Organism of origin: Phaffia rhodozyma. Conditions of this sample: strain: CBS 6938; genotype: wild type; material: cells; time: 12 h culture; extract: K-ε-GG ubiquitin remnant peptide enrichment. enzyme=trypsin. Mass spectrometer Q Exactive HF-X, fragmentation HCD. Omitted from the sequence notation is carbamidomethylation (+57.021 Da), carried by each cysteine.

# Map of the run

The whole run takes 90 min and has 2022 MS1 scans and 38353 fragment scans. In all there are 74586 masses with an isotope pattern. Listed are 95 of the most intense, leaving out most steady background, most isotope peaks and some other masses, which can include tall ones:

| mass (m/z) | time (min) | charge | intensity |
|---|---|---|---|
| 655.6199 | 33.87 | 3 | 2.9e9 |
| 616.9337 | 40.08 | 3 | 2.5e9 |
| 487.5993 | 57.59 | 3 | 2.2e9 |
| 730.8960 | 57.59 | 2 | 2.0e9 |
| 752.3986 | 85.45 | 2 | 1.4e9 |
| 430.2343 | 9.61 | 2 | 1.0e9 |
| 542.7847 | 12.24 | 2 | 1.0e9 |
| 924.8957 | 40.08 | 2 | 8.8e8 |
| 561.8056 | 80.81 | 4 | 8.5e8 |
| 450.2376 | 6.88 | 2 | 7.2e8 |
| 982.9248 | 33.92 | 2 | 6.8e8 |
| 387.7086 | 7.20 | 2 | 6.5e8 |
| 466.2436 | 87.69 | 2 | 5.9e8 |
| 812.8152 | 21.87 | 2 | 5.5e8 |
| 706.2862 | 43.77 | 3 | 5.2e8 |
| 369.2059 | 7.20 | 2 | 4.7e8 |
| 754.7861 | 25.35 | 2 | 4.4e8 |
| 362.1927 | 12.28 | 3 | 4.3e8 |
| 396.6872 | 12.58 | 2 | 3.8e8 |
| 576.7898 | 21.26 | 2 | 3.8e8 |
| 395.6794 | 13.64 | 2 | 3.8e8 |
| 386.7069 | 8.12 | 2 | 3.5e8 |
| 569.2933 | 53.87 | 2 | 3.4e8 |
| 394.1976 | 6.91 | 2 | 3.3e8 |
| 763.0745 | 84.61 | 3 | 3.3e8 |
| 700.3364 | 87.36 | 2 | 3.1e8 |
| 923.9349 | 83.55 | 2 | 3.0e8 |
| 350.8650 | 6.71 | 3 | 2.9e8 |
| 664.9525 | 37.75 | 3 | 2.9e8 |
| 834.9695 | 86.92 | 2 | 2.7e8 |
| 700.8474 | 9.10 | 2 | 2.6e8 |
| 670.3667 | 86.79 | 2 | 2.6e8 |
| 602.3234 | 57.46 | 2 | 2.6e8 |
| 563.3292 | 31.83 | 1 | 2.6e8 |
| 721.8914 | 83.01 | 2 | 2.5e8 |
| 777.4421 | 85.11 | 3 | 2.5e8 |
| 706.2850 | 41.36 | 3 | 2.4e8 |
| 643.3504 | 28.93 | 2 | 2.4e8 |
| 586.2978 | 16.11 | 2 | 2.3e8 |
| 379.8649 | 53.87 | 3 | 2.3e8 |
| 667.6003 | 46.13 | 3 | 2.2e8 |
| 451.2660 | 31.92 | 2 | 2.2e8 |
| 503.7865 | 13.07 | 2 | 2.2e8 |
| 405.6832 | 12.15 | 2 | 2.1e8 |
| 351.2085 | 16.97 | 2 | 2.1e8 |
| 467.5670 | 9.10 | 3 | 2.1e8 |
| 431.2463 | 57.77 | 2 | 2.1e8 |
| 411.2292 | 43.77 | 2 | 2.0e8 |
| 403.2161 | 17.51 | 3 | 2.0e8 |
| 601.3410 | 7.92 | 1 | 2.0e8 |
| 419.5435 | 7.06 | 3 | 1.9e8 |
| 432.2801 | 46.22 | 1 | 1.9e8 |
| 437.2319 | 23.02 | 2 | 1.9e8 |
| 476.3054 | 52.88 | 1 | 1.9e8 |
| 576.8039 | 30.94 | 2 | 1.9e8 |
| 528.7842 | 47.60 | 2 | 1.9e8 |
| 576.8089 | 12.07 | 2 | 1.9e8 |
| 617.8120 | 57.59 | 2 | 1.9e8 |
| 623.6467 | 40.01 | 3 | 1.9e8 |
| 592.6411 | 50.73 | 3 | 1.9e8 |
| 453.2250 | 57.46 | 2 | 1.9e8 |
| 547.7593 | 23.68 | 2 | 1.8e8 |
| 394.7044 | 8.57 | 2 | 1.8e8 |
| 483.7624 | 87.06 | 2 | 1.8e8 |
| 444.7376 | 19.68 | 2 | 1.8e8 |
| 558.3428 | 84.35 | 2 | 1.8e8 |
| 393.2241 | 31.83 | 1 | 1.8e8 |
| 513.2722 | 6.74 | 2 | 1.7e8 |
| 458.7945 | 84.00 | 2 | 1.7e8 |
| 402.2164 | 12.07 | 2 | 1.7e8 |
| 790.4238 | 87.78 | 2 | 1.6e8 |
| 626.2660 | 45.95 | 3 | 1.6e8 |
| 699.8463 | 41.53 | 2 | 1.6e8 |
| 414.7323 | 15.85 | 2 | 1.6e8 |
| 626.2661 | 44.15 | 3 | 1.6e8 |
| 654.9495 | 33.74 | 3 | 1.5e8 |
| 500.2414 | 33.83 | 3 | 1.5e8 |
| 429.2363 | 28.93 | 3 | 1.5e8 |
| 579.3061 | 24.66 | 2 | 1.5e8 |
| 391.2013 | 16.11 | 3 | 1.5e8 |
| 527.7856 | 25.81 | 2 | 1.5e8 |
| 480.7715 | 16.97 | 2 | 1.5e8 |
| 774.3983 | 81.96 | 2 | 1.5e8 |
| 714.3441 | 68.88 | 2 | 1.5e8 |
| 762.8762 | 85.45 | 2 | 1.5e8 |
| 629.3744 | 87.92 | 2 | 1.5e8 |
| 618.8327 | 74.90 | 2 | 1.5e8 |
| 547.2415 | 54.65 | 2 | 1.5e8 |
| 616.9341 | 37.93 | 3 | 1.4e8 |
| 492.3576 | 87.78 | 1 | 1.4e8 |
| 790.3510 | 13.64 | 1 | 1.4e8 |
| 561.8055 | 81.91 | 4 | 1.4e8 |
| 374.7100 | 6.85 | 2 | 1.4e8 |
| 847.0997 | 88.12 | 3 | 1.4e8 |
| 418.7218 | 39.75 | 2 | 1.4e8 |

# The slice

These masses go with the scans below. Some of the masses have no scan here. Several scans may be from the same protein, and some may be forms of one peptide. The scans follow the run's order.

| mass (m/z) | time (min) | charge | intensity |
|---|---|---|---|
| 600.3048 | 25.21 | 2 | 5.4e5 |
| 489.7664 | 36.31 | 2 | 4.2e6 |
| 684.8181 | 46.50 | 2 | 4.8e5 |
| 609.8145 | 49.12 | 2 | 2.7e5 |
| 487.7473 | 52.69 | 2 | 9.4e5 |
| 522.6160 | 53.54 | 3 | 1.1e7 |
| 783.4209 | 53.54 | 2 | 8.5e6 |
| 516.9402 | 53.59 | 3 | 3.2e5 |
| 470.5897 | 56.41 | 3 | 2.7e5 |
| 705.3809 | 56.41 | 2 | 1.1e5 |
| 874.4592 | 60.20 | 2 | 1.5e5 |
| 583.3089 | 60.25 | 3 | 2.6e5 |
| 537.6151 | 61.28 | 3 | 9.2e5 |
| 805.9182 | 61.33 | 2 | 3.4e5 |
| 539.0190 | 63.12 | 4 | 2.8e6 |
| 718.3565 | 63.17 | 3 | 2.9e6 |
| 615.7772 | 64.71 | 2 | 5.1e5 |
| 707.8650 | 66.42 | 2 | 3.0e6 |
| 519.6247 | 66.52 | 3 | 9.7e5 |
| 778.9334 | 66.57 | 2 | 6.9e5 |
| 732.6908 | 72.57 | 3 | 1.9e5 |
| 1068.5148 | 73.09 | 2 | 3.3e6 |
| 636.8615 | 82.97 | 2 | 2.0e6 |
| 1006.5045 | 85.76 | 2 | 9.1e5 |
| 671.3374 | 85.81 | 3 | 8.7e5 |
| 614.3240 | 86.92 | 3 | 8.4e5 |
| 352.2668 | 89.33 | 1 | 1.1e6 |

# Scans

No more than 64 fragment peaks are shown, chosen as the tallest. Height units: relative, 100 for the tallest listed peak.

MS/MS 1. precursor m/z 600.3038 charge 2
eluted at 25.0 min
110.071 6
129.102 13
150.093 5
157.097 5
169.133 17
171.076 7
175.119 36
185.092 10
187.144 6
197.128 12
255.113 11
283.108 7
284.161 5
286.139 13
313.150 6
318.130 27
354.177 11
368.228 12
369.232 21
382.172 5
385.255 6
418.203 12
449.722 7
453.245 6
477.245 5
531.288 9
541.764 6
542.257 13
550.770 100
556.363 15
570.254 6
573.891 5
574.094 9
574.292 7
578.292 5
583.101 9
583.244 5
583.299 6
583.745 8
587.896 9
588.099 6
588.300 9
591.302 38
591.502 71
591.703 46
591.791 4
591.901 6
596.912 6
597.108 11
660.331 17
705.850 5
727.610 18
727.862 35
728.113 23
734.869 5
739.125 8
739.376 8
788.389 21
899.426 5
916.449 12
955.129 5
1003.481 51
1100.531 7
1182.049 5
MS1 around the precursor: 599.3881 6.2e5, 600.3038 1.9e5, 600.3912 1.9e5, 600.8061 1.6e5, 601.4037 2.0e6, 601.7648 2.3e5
Proposed peptide: VPSQQEIQDR
Certainty: 99%
From: 5-methyltetrahydropteroyltriglutamate--homocysteine S-methyltransferase (A0A0F7SQW7, Phaffia rhodozyma)
Matched peaks: internal PS-CO 157.097, a2 169.133, y1 175.119, internal PS 185.092, b2 197.128, b3 284.161, internal PSQ 313.150, y3 418.203, y7-H2O^2 449.722, y4 531.288, y9-H2O^2 541.764, y9-NH3^2 542.257, y9^2 550.770, internal PSQQE 570.254, p-H2O^2 591.302, p-NH3^2 591.791, y5 660.331, y6 788.389, y7-NH3 899.426, y7 916.449, y8 1003.481, y9 1100.531

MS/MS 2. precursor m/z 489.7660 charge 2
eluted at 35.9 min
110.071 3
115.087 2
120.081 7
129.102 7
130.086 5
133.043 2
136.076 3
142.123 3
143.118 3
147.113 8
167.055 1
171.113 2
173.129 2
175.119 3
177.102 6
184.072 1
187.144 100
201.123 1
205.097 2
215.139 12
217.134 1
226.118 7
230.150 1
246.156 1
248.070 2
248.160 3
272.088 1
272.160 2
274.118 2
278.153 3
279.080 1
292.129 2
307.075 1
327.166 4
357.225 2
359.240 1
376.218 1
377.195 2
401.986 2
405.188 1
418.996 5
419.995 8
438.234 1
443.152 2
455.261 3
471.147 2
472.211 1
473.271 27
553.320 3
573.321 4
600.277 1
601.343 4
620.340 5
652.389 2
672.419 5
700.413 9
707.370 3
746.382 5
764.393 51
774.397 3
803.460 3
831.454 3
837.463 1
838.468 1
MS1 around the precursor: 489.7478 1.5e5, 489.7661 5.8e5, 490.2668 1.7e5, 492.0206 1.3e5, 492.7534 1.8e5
Proposed peptide: TIGSFPQTK
Certainty: 99%
From: 5-methyltetrahydropteroyltriglutamate--homocysteine S-methyltransferase (A0A0F7SQW7, Phaffia rhodozyma)
Matched peaks: imm F 120.081, y1-H2O 129.102, y1-NH3 130.086, internal IG-CO 143.118, y1 147.113, internal IG 171.113, a2 187.144, b2 215.139, internal PQ 226.118, y2-H2O 230.150, y2 248.160, b3 272.160, internal GSF-H2O 274.118, internal GSF 292.129, internal PQT 327.166, y3 376.218, y4-H2O 455.261, y4 473.271, y5 620.340, y6 707.370, y7-H2O 746.382, y7 764.393

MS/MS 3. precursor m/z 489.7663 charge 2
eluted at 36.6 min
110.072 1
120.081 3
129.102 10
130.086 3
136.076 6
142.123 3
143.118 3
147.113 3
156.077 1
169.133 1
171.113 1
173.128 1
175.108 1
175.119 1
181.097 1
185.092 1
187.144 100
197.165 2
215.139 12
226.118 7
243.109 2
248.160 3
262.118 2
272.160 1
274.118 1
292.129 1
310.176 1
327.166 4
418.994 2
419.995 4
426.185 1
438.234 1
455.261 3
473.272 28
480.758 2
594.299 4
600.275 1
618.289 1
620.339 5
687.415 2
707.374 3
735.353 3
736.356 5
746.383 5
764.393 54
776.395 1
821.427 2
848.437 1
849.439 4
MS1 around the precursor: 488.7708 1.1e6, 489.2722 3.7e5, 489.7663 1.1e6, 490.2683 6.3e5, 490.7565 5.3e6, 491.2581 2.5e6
The same precursor as scan 2. Recurring here: scan 2's b2, b3, y1, y2, y4, y5, y6 and y7.
Proposed peptide: TIGSFPQTK
Certainty: 99%
From: 5-methyltetrahydropteroyltriglutamate--homocysteine S-methyltransferase (A0A0F7SQW7, Phaffia rhodozyma)
Matched peaks: imm F 120.081, y1-H2O 129.102, y1-NH3 130.086, internal IG-CO 143.118, y1 147.113, internal IG 171.113, a2 187.144, b2 215.139, internal PQ 226.118, y2 248.160, b3 272.160, internal GSF-H2O 274.118, internal GSF 292.129, internal PQT 327.166, y4-H2O 455.261, y4 473.272, p-H2O^2 480.758, y5 620.339, y6 707.374, y7-H2O 746.383, y7 764.393

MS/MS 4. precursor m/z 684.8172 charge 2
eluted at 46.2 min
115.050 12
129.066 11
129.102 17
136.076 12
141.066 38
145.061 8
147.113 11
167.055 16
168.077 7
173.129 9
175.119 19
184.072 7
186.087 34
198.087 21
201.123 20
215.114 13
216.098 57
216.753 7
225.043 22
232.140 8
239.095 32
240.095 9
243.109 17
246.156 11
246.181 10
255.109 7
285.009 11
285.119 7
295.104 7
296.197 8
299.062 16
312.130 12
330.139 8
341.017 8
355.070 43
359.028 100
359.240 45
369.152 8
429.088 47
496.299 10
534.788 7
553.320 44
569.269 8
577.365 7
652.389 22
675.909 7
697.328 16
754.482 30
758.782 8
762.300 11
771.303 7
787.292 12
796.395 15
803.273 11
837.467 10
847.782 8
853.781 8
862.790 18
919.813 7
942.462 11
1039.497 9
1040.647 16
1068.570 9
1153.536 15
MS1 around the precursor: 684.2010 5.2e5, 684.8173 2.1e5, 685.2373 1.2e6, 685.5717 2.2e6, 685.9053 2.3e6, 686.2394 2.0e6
Proposed peptide: SQNGWVQSYGSR
Certainty: 99%
From: 5-methyltetrahydropteroyltriglutamate--homocysteine S-methyltransferase (A0A0F7SQW7, Phaffia rhodozyma)
Matched peaks: imm Y 136.076, y1 175.119, b2-H2O 198.087, b2 216.098, b3-H2O 312.130, b3 330.139, b4-H2O 369.152, y5 569.269, y6 697.328, y7 796.395, y9 1039.497, y10 1153.536

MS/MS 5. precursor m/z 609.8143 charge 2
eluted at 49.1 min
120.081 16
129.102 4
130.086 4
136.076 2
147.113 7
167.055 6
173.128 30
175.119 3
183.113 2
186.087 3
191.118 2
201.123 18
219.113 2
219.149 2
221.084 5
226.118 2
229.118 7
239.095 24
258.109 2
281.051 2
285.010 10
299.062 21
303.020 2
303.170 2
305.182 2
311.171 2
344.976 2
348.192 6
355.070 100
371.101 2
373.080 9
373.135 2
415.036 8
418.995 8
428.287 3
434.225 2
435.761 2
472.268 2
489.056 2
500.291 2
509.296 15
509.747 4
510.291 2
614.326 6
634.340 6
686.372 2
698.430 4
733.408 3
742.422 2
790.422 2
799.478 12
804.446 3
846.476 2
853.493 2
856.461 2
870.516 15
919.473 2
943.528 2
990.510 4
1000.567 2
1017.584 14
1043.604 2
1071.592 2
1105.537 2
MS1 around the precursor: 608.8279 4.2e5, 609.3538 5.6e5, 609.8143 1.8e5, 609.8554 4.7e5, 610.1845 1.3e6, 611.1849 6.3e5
Proposed peptide: LDADAVSIEASK
Certainty: 90%
From: 5-methyltetrahydropteroyltriglutamate--homocysteine S-methyltransferase (A0A0F7SQW7, Phaffia rhodozyma)
Matched peaks: y1-H2O 129.102, y1-NH3 130.086, y1 147.113, a2 201.123, b2 229.118, y3 305.182, y4 434.225, y6 634.340, y7 733.408, y8 804.446, y9 919.473, y10 990.510, y11 1105.537

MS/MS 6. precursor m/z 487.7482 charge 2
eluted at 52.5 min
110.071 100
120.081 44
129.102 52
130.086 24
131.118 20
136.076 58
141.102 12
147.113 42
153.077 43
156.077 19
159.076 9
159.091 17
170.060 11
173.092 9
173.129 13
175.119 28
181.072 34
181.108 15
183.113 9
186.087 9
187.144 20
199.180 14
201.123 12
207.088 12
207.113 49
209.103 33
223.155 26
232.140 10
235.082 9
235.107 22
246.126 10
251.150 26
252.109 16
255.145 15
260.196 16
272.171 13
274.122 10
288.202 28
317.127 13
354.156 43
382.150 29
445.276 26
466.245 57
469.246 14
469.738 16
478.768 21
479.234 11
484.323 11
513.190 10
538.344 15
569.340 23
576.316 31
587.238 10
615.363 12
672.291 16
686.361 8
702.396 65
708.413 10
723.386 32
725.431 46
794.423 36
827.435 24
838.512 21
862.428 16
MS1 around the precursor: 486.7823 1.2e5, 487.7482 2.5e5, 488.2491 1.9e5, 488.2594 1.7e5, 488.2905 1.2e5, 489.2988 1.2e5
Proposed peptide: no peptide assigned

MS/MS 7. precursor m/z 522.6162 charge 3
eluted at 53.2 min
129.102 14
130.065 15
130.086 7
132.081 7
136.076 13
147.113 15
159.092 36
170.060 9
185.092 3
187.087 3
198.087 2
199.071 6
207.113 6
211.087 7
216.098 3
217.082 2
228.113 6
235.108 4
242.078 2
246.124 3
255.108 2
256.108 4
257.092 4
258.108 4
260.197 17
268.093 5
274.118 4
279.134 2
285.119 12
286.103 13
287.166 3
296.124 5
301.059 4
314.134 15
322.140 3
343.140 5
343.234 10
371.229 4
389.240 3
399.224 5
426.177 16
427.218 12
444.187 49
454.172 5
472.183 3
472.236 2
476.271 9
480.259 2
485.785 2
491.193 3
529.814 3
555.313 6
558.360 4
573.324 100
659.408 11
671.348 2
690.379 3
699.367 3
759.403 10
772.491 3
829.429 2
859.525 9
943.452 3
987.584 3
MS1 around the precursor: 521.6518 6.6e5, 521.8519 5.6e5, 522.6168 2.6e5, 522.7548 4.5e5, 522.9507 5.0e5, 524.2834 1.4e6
Proposed peptide: WSAYAQSLTSKPVK
Certainty: 99%
From: 5-methyltetrahydropteroyltriglutamate--homocysteine S-methyltransferase (A0A0F7SQW7, Phaffia rhodozyma)
Matched peaks: y1-H2O 129.102, y1-NH3 130.086, imm Y 136.076, y1 147.113, imm W 159.092, a2 246.124, b2-H2O 256.108, b2 274.118, internal SAY 322.140, y3 343.234, y9-NH3^2 485.785, y10^2 529.814, y5 558.360, y6 659.408, y13^2 690.379, y7 772.491, y8 859.525, y9 987.584

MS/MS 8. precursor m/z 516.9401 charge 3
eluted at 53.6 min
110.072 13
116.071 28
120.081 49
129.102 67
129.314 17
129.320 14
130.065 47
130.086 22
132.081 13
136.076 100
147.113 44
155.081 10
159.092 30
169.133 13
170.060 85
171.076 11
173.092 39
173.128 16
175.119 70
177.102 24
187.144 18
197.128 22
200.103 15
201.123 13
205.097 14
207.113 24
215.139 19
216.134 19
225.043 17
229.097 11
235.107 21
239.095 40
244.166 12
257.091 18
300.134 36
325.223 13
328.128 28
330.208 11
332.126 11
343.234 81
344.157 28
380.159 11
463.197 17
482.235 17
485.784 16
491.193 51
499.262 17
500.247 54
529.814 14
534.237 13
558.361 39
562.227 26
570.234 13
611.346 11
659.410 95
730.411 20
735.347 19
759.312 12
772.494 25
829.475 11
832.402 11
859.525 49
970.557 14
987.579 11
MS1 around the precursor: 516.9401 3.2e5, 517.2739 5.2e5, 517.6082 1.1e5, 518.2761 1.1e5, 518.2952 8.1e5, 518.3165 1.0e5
Proposed peptide: unassigned

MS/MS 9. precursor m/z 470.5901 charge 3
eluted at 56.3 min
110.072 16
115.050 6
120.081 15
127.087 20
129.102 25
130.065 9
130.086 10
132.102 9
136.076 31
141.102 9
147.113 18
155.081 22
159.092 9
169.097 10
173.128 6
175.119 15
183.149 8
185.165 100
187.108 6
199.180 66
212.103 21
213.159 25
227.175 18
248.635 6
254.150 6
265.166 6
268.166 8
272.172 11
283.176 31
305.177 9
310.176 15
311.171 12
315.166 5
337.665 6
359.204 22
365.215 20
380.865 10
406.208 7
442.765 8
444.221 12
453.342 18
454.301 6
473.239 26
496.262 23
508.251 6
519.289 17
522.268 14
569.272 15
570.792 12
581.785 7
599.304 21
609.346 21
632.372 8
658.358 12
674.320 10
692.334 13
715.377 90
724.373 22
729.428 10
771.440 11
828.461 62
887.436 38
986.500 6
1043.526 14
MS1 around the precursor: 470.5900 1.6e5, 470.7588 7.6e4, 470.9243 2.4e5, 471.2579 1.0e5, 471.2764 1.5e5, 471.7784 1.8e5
Proposed peptide: VIGPGVYDIHSPR
Certainty: 99%
From: 5-methyltetrahydropteroyltriglutamate--homocysteine S-methyltransferase (A0A0F7SQW7, Phaffia rhodozyma)
Matched peaks: imm H 110.072, imm Y 136.076, y1 175.119, a2 185.165, internal GPG 212.103, b2 213.159, y4^2 248.635, internal PGV 254.150, internal IGP 268.166, y2 272.172, y5^2 305.177, internal GPGV 311.171, y3 359.204, y10^3 380.865, y7^2 444.221, y4 496.262, y9^2 522.268, y10^2 570.792, y11^2 599.304, y5 609.346, y6 724.373, y7 887.436, y8 986.500, y9 1043.526

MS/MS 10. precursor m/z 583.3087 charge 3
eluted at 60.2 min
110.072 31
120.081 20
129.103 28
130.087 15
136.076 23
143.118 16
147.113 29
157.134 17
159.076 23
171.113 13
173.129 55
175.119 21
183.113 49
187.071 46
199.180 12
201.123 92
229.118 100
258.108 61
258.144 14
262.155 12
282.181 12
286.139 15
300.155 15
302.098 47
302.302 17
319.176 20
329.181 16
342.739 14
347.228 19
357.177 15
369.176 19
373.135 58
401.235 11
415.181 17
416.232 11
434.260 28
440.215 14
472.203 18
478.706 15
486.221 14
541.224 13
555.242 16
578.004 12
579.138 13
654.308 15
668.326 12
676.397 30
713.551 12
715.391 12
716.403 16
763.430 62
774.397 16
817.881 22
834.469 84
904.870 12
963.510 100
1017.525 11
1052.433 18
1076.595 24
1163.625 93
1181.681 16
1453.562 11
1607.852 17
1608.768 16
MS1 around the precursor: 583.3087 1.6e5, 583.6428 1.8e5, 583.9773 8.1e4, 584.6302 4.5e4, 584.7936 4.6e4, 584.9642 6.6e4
Relative to scan 5, the neutral mass is about 529.29 Da heavier. Recurring here: scan 5's b2 and y1. Shifted by that mass: scan 5's y3 to 834.469 (y7 here), y4 to 963.510 (y8 here), y6 to 1163.625 (y10 here).
Proposed peptide: LDADAVSIEASK(+114.04)SSLK
Certainty: 99%
From: 5-methyltetrahydropteroyltriglutamate--homocysteine S-methyltransferase (A0A0F7SQW7, Phaffia rhodozyma)
Matched peaks: y1-H2O 129.103, y1-NH3 130.087, internal AV-CO 143.118, y1 147.113, internal AS 159.076, internal AV 171.113, internal DA 187.071, a2 201.123, b2 229.118, internal ADA 258.108, internal AVS 258.144, internal DAV 286.139, b3 300.155, internal DAD 302.098, y3 347.228, internal ADAV 357.177, internal DADA 373.135, b4 415.181, y4 434.260, b5 486.221, b7-H2O 654.308, y5 676.397, y6 763.430, y7 834.469, y8 963.510, y9 1076.595, y10 1163.625

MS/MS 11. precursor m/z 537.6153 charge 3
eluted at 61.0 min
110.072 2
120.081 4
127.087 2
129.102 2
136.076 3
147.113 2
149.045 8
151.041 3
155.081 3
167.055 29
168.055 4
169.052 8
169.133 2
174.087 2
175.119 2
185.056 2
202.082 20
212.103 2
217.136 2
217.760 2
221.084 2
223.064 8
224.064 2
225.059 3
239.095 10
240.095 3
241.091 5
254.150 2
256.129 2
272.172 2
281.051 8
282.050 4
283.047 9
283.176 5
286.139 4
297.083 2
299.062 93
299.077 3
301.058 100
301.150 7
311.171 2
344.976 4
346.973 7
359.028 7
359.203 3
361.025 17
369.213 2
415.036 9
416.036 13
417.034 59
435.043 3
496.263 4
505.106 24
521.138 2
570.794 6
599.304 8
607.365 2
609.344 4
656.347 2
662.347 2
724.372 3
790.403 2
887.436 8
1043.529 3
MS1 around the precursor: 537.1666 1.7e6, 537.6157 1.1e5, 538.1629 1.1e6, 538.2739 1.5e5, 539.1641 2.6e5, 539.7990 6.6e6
Compared with scan 9, the neutral mass is about 201.08 Da heavier. Shared peaks include scan 9's y3, y4, y5, y6, y7, y9, y10^2 and y11^2.
Proposed peptide: SNVIGPGVYDIHSPR
Certainty: 90%
From: 5-methyltetrahydropteroyltriglutamate--homocysteine S-methyltransferase (A0A0F7SQW7, Phaffia rhodozyma)
Matched peaks: imm H 110.072, imm Y 136.076, a2 174.087, y1 175.119, b2-NH3 185.056, b2 202.082, y2 272.172, b3 301.150, y3 359.203, y4 496.263, y10^2 570.794, y11^2 599.304, y5 609.344, y6 724.372, y7 887.436, y9 1043.529

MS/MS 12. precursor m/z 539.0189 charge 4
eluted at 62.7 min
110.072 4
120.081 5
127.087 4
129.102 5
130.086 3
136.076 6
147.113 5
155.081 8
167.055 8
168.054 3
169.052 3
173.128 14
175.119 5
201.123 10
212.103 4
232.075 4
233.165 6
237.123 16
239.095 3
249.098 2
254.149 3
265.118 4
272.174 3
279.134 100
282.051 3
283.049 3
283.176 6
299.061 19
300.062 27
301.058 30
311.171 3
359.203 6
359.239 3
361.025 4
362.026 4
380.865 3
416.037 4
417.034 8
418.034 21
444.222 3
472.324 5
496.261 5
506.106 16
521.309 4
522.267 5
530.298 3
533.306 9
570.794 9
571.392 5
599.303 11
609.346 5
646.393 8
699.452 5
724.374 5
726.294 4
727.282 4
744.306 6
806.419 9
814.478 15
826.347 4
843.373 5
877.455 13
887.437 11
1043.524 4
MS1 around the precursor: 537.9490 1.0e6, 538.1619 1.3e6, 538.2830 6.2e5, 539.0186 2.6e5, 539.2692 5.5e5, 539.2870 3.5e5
Against scan 11, this peptide measures about 542.22 Da heavier. Recurring here: that scan's y3, y4, y5, y6, y7, y9, y10^2 and y11^2. Shifted by that mass: scan 11's b2 to 744.306 (b6 here), b3 to 843.373 (b7 here).
Proposed peptide: QHNYSNVIGPGVYDIHSPR
Certainty: 99%
From: 5-methyltetrahydropteroyltriglutamate--homocysteine S-methyltransferase (A0A0F7SQW7, Phaffia rhodozyma)
Matched peaks: imm H 110.072, imm Y 136.076, y1 175.119, internal GPG 212.103, b2-NH3 249.098, internal PGV 254.149, y2 272.174, internal GPGV 311.171, y3 359.203, y10^3 380.865, y7^2 444.222, y4 496.261, y9^2 522.267, y10^2 570.794, y11^2 599.303, y5 609.346, y6 724.374, b6-H2O 726.294, b6-NH3 727.282, b6 744.306, b7-NH3 826.347, b7 843.373, y7 887.437, y9 1043.524

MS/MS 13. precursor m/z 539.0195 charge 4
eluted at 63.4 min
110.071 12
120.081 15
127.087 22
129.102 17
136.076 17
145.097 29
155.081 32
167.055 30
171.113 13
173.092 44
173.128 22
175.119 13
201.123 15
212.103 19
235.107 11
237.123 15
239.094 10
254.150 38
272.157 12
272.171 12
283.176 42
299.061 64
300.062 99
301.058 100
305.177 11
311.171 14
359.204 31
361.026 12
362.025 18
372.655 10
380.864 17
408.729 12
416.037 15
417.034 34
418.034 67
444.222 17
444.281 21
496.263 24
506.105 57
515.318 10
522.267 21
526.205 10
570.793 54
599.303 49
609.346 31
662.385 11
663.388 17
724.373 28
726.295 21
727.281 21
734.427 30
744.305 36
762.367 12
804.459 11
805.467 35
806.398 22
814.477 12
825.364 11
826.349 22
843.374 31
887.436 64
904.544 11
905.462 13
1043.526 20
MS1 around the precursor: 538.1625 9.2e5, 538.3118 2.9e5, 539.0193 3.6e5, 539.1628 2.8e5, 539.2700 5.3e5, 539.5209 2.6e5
Same precursor as scan 12. Recurring here: scan 12's y6, y7, y7^2, y9, y9^2, y10^2, y10^3 and y11^2.
Proposed peptide: QHNYSNVIGPGVYDIHSPR
Certainty: 99%
From: 5-methyltetrahydropteroyltriglutamate--homocysteine S-methyltransferase (A0A0F7SQW7, Phaffia rhodozyma)
Matched peaks: imm H 110.071, imm Y 136.076, y1 175.119, internal GPG 212.103, internal PGV 254.150, y2 272.171, y5^2 305.177, internal GPGV 311.171, y3 359.204, b6^2 372.655, y10^3 380.864, y7^2 444.222, y4 496.263, y9^2 522.267, b4-NH3 526.205, y10^2 570.793, y11^2 599.303, y5 609.346, y6 724.373, b6-H2O 726.295, b6-NH3 727.281, b6 744.305, b7-H2O 825.364, b7-NH3 826.349, b7 843.374, y7 887.436, y9 1043.526
Probable co-eluting peptide: ATVAAFAPLSK, charge 2, m/z 538.31; its peaks: b2 173.092, y4 444.281, y5 515.318, y6 662.385, y8 804.459

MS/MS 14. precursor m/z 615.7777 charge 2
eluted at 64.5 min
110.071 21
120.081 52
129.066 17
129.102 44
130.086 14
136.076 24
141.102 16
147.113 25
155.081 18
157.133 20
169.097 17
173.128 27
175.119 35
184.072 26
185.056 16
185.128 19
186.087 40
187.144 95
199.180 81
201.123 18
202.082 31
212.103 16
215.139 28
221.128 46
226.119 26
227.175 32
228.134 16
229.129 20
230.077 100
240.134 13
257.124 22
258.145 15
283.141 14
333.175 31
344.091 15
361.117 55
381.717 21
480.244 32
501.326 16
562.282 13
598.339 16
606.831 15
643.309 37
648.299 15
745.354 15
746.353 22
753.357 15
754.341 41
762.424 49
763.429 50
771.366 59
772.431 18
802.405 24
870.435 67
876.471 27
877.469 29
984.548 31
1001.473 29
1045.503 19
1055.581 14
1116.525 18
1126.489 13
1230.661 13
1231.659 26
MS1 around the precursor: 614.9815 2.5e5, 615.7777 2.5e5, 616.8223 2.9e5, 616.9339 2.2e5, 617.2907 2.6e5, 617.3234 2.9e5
Proposed peptide: NDMVQYFGEK
Certainty: 99%
From: 5-methyltetrahydropteroyltriglutamate--homocysteine S-methyltransferase (A0A0F7SQW7, Phaffia rhodozyma)
Matched peaks: imm F 120.081, y1-H2O 129.102, y1-NH3 130.086, imm Y 136.076, y1 147.113, a2 202.082, b2 230.077, y2-H2O 258.145, y3 333.175, b3-NH3 344.091, b3 361.117, y4 480.244, y5 643.309, y6-H2O 753.357, y6-NH3 754.341, y6 771.366, y7 870.435, y8 1001.473

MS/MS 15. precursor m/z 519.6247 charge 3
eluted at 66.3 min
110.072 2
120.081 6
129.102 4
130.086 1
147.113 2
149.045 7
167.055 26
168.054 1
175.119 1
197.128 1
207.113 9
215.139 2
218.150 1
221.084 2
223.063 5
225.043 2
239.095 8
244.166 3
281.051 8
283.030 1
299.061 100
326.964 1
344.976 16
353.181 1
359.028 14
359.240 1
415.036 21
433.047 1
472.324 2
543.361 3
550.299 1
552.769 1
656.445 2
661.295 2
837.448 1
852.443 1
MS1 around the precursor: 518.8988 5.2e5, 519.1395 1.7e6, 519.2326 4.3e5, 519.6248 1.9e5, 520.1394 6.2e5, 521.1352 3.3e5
Proposed peptide: EIQCK(+114.04)QLALALR
Certainty: 90%
From: 5-methyltetrahydropteroyltriglutamate--homocysteine S-methyltransferase (A0A0F7SQW7, Phaffia rhodozyma)
Matched peaks: y1 175.119, a2 215.139, b3-H2O 353.181, y3 359.240, y4 472.324, y5 543.361, y6 656.445

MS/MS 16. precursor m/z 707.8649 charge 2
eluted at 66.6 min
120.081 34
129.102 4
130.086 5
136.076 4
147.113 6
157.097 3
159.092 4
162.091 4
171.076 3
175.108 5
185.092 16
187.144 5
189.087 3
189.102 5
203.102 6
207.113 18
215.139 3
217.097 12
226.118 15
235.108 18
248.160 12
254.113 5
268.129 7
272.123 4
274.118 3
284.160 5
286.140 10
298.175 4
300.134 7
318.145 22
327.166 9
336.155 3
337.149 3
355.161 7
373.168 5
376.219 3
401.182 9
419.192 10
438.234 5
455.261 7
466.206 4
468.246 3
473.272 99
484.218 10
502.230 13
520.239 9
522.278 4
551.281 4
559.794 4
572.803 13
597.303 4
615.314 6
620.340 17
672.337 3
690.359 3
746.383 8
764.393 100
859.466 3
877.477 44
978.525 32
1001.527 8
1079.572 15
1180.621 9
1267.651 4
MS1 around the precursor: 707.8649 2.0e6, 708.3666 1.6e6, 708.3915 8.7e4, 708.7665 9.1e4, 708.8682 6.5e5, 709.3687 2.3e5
Relative to scan 3, the neutral mass is about 436.20 Da heavier. The peaks in common include that scan's y1, y2, y4, y5 and y7.
Proposed peptide: FSTTTIGSFPQTK
Certainty: 99%
From: 5-methyltetrahydropteroyltriglutamate--homocysteine S-methyltransferase (A0A0F7SQW7, Phaffia rhodozyma)
Matched peaks: imm F 120.081, y1-H2O 129.102, y1-NH3 130.086, y1 147.113, internal ST-H2O 171.076, internal TT-CO 175.108, internal TT-H2O 185.092, internal TI-CO 187.144, internal ST 189.087, internal TT 203.102, a2 207.113, internal TI 215.139, b2-H2O 217.097, internal PQ 226.118, b2 235.108, y2 248.160, b3-H2O 318.145, internal PQT 327.166, b3 336.155, y3 376.219, b4-H2O 419.192, y4-H2O 455.261, y4 473.272, b5-H2O 520.239, y5 620.340, y7-H2O 746.383, y7 764.393, y8-H2O 859.466, y8 877.477, y9 978.525, y10 1079.572, y11 1180.621, y12 1267.651

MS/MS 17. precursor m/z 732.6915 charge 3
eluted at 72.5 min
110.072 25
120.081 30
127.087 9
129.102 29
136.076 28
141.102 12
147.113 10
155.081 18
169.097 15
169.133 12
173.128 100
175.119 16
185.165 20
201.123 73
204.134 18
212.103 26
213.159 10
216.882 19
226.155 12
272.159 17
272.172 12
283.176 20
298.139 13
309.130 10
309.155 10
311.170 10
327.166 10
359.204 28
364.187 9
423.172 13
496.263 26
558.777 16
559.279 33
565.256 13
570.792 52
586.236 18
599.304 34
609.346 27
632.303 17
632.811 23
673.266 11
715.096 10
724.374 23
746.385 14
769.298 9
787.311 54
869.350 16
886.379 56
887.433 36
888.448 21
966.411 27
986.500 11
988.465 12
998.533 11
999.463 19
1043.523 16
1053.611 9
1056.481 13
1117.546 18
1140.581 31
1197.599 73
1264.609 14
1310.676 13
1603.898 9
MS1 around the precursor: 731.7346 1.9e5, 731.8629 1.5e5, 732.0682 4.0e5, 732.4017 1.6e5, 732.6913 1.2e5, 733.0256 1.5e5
Relative to scan 13, the neutral mass is about 43.00 Da heavier. The peaks in common include that scan's y3, y4, y5, y6, y7, y9, y10^2 and y11^2. Shifted by that mass: scan 13's b6 to 787.311, b7 to 886.379.
Proposed peptide: (+43.01)-QHNYSNVIGPGVYDIHSPR
Certainty: 90%
From: 5-methyltetrahydropteroyltriglutamate--homocysteine S-methyltransferase (A0A0F7SQW7, Phaffia rhodozyma)
Matched peaks: imm H 110.072, internal GP-CO 127.087, imm Y 136.076, internal GP 155.081, y1 175.119, internal VI-CO 185.165, internal GPG 212.103, internal VI 213.159, y2 272.172, b2 309.130, internal GPGV 311.170, y3 359.204, b3 423.172, y4 496.263, y10^2 570.792, b4 586.236, y11^2 599.304, y5 609.346, b5 673.266, y6 724.374, b6-H2O 769.298, b6 787.311, b7-NH3 869.350, b7 886.379, y7 887.433, y8 986.500, b8 999.463, y9 1043.523, b9 1056.481, y10 1140.581, y11 1197.599, y12 1310.676

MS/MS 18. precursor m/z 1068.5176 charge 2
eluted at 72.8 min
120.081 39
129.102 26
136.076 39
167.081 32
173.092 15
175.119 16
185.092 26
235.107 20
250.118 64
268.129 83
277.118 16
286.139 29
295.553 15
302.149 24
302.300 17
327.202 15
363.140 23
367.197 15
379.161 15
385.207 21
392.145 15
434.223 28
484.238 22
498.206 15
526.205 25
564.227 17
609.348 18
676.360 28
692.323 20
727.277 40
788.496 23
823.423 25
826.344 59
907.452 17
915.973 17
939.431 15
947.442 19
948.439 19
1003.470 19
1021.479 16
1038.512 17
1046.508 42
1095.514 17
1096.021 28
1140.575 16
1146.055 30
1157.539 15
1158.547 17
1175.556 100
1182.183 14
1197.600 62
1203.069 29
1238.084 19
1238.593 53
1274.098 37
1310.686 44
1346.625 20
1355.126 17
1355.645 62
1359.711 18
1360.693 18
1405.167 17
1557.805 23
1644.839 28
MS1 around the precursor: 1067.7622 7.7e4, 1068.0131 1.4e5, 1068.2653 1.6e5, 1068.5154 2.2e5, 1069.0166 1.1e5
Compared with scan 12, this peptide measures about 17.03 Da lighter. The peaks in common include that scan's y1 and y5. Moved by the same mass: that scan's b6 to 727.277, b7 to 826.344.
Proposed peptide: (-17.03)-QHNYSNVIGPGVYDIHSPR
Certainty: 90%
From: 5-methyltetrahydropteroyltriglutamate--homocysteine S-methyltransferase (A0A0F7SQW7, Phaffia rhodozyma)
Matched peaks: imm Y 136.076, y1 175.119, internal NVI 327.202, b3 363.140, a4 498.206, b4 526.205, y5 609.348, b6 727.277, b7 826.344, b8 939.431, y10 1140.575, y11 1197.600, y12 1310.686

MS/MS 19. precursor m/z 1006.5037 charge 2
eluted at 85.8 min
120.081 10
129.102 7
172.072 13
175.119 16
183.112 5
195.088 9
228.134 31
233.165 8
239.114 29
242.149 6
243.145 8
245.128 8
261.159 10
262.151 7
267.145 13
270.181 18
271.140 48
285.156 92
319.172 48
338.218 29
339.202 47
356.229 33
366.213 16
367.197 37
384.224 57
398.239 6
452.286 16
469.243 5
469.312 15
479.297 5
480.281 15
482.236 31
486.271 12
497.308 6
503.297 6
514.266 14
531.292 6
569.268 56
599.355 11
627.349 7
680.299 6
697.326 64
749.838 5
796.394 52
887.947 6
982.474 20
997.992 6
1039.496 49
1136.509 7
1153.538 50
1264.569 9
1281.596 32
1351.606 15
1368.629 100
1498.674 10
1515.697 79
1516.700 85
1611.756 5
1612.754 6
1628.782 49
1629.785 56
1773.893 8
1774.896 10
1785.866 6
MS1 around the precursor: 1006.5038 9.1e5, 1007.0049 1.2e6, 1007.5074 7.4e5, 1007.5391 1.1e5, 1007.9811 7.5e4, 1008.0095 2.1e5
Relative to scan 4, the neutral mass is about 643.37 Da heavier. Recurring here: that scan's y1, y5, y6, y7, y9 and y10.
Proposed peptide: LNGVLFSQNGWVQSYGSR
Certainty: 95%
From: 5-methyltetrahydropteroyltriglutamate--homocysteine S-methyltransferase (A0A0F7SQW7, Phaffia rhodozyma)
Matched peaks: imm F 120.081, internal NG 172.072, y1 175.119, b2 228.134, internal LF-CO 233.165, internal LF 261.159, y2 262.151, b3-H2O 267.145, internal GVL 270.181, internal NGV 271.140, b3 285.156, y3 319.172, a4 356.229, b4-H2O 366.213, b4-NH3 367.197, b4 384.224, a5 469.312, b5-H2O 479.297, b5-NH3 480.281, y4 482.236, b5 497.308, y5 569.268, b6-NH3 627.349, y6-NH3 680.299, y6 697.326, y13-NH3^2 749.838, y7 796.394, y8 982.474, p-NH3^2 997.992, y9 1039.496, y10-NH3 1136.509, y10 1153.538, y11-NH3 1264.569, y11 1281.596, y12-NH3 1351.606, y12 1368.629, y13-NH3 1498.674, y13 1515.697, y13 13C 1516.700, y14-NH3 1611.756, y14-NH3 13C 1612.754, y14 1628.782, y14 13C 1629.785

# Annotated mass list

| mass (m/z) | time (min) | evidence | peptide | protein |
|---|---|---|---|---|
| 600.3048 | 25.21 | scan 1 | VPSQQEIQDR | 5-methyltetrahydropteroyltriglutamate--homocysteine S-methyltransferase (A0A0F7SQW7) |
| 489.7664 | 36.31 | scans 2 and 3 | TIGSFPQTK | 5-methyltetrahydropteroyltriglutamate--homocysteine S-methyltransferase (A0A0F7SQW7) |
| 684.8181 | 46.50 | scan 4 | SQNGWVQSYGSR | 5-methyltetrahydropteroyltriglutamate--homocysteine S-methyltransferase (A0A0F7SQW7) |
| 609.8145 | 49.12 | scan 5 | LDADAVSIEASK | 5-methyltetrahydropteroyltriglutamate--homocysteine S-methyltransferase (A0A0F7SQW7) |
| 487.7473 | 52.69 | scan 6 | not assigned | - |
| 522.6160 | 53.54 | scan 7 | WSAYAQSLTSKPVK | 5-methyltetrahydropteroyltriglutamate--homocysteine S-methyltransferase (A0A0F7SQW7) |
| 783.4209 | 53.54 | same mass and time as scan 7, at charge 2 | WSAYAQSLTSKPVK | 5-methyltetrahydropteroyltriglutamate--homocysteine S-methyltransferase (A0A0F7SQW7) |
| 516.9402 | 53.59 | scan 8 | not assigned | - |
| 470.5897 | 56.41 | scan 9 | VIGPGVYDIHSPR | 5-methyltetrahydropteroyltriglutamate--homocysteine S-methyltransferase (A0A0F7SQW7) |
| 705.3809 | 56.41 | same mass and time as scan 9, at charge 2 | VIGPGVYDIHSPR | 5-methyltetrahydropteroyltriglutamate--homocysteine S-methyltransferase (A0A0F7SQW7) |
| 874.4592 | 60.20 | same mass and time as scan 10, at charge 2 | LDADAVSIEASK(+114.04)SSLK | 5-methyltetrahydropteroyltriglutamate--homocysteine S-methyltransferase (A0A0F7SQW7) |
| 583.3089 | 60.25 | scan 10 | LDADAVSIEASK(+114.04)SSLK | 5-methyltetrahydropteroyltriglutamate--homocysteine S-methyltransferase (A0A0F7SQW7) |
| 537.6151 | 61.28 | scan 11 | SNVIGPGVYDIHSPR | 5-methyltetrahydropteroyltriglutamate--homocysteine S-methyltransferase (A0A0F7SQW7) |
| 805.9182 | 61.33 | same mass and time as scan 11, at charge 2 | SNVIGPGVYDIHSPR | 5-methyltetrahydropteroyltriglutamate--homocysteine S-methyltransferase (A0A0F7SQW7) |
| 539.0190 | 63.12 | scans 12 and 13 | QHNYSNVIGPGVYDIHSPR | 5-methyltetrahydropteroyltriglutamate--homocysteine S-methyltransferase (A0A0F7SQW7) |
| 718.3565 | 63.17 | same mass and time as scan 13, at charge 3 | QHNYSNVIGPGVYDIHSPR | 5-methyltetrahydropteroyltriglutamate--homocysteine S-methyltransferase (A0A0F7SQW7) |
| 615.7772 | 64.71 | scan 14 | NDMVQYFGEK | 5-methyltetrahydropteroyltriglutamate--homocysteine S-methyltransferase (A0A0F7SQW7) |
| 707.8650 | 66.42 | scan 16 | FSTTTIGSFPQTK | 5-methyltetrahydropteroyltriglutamate--homocysteine S-methyltransferase (A0A0F7SQW7) |
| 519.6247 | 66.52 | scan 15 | EIQCK(+114.04)QLALALR | 5-methyltetrahydropteroyltriglutamate--homocysteine S-methyltransferase (A0A0F7SQW7) |
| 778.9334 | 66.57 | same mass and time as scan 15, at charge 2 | EIQCK(+114.04)QLALALR | 5-methyltetrahydropteroyltriglutamate--homocysteine S-methyltransferase (A0A0F7SQW7) |
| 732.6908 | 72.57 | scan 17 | (+43.01)-QHNYSNVIGPGVYDIHSPR | 5-methyltetrahydropteroyltriglutamate--homocysteine S-methyltransferase (A0A0F7SQW7) |
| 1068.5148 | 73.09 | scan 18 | (-17.03)-QHNYSNVIGPGVYDIHSPR | 5-methyltetrahydropteroyltriglutamate--homocysteine S-methyltransferase (A0A0F7SQW7) |
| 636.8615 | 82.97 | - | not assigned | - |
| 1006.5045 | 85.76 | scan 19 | LNGVLFSQNGWVQSYGSR | 5-methyltetrahydropteroyltriglutamate--homocysteine S-methyltransferase (A0A0F7SQW7) |
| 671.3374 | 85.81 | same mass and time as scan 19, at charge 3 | LNGVLFSQNGWVQSYGSR | 5-methyltetrahydropteroyltriglutamate--homocysteine S-methyltransferase (A0A0F7SQW7) |
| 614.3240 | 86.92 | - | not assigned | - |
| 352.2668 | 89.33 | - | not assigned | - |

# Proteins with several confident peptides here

- Scans 1, 2, 3, 4, 5, 7, 9, 10, 11, 12, 13, 14, 15, 16, 17, 18 and 19: 13 peptides of 5-methyltetrahydropteroyltriglutamate--homocysteine S-methyltransferase (A0A0F7SQW7, Phaffia rhodozyma). These scans cover residues 440-452, 502-529, 550-563, 585-596, 671-686 and 693-721 of its 772 residues.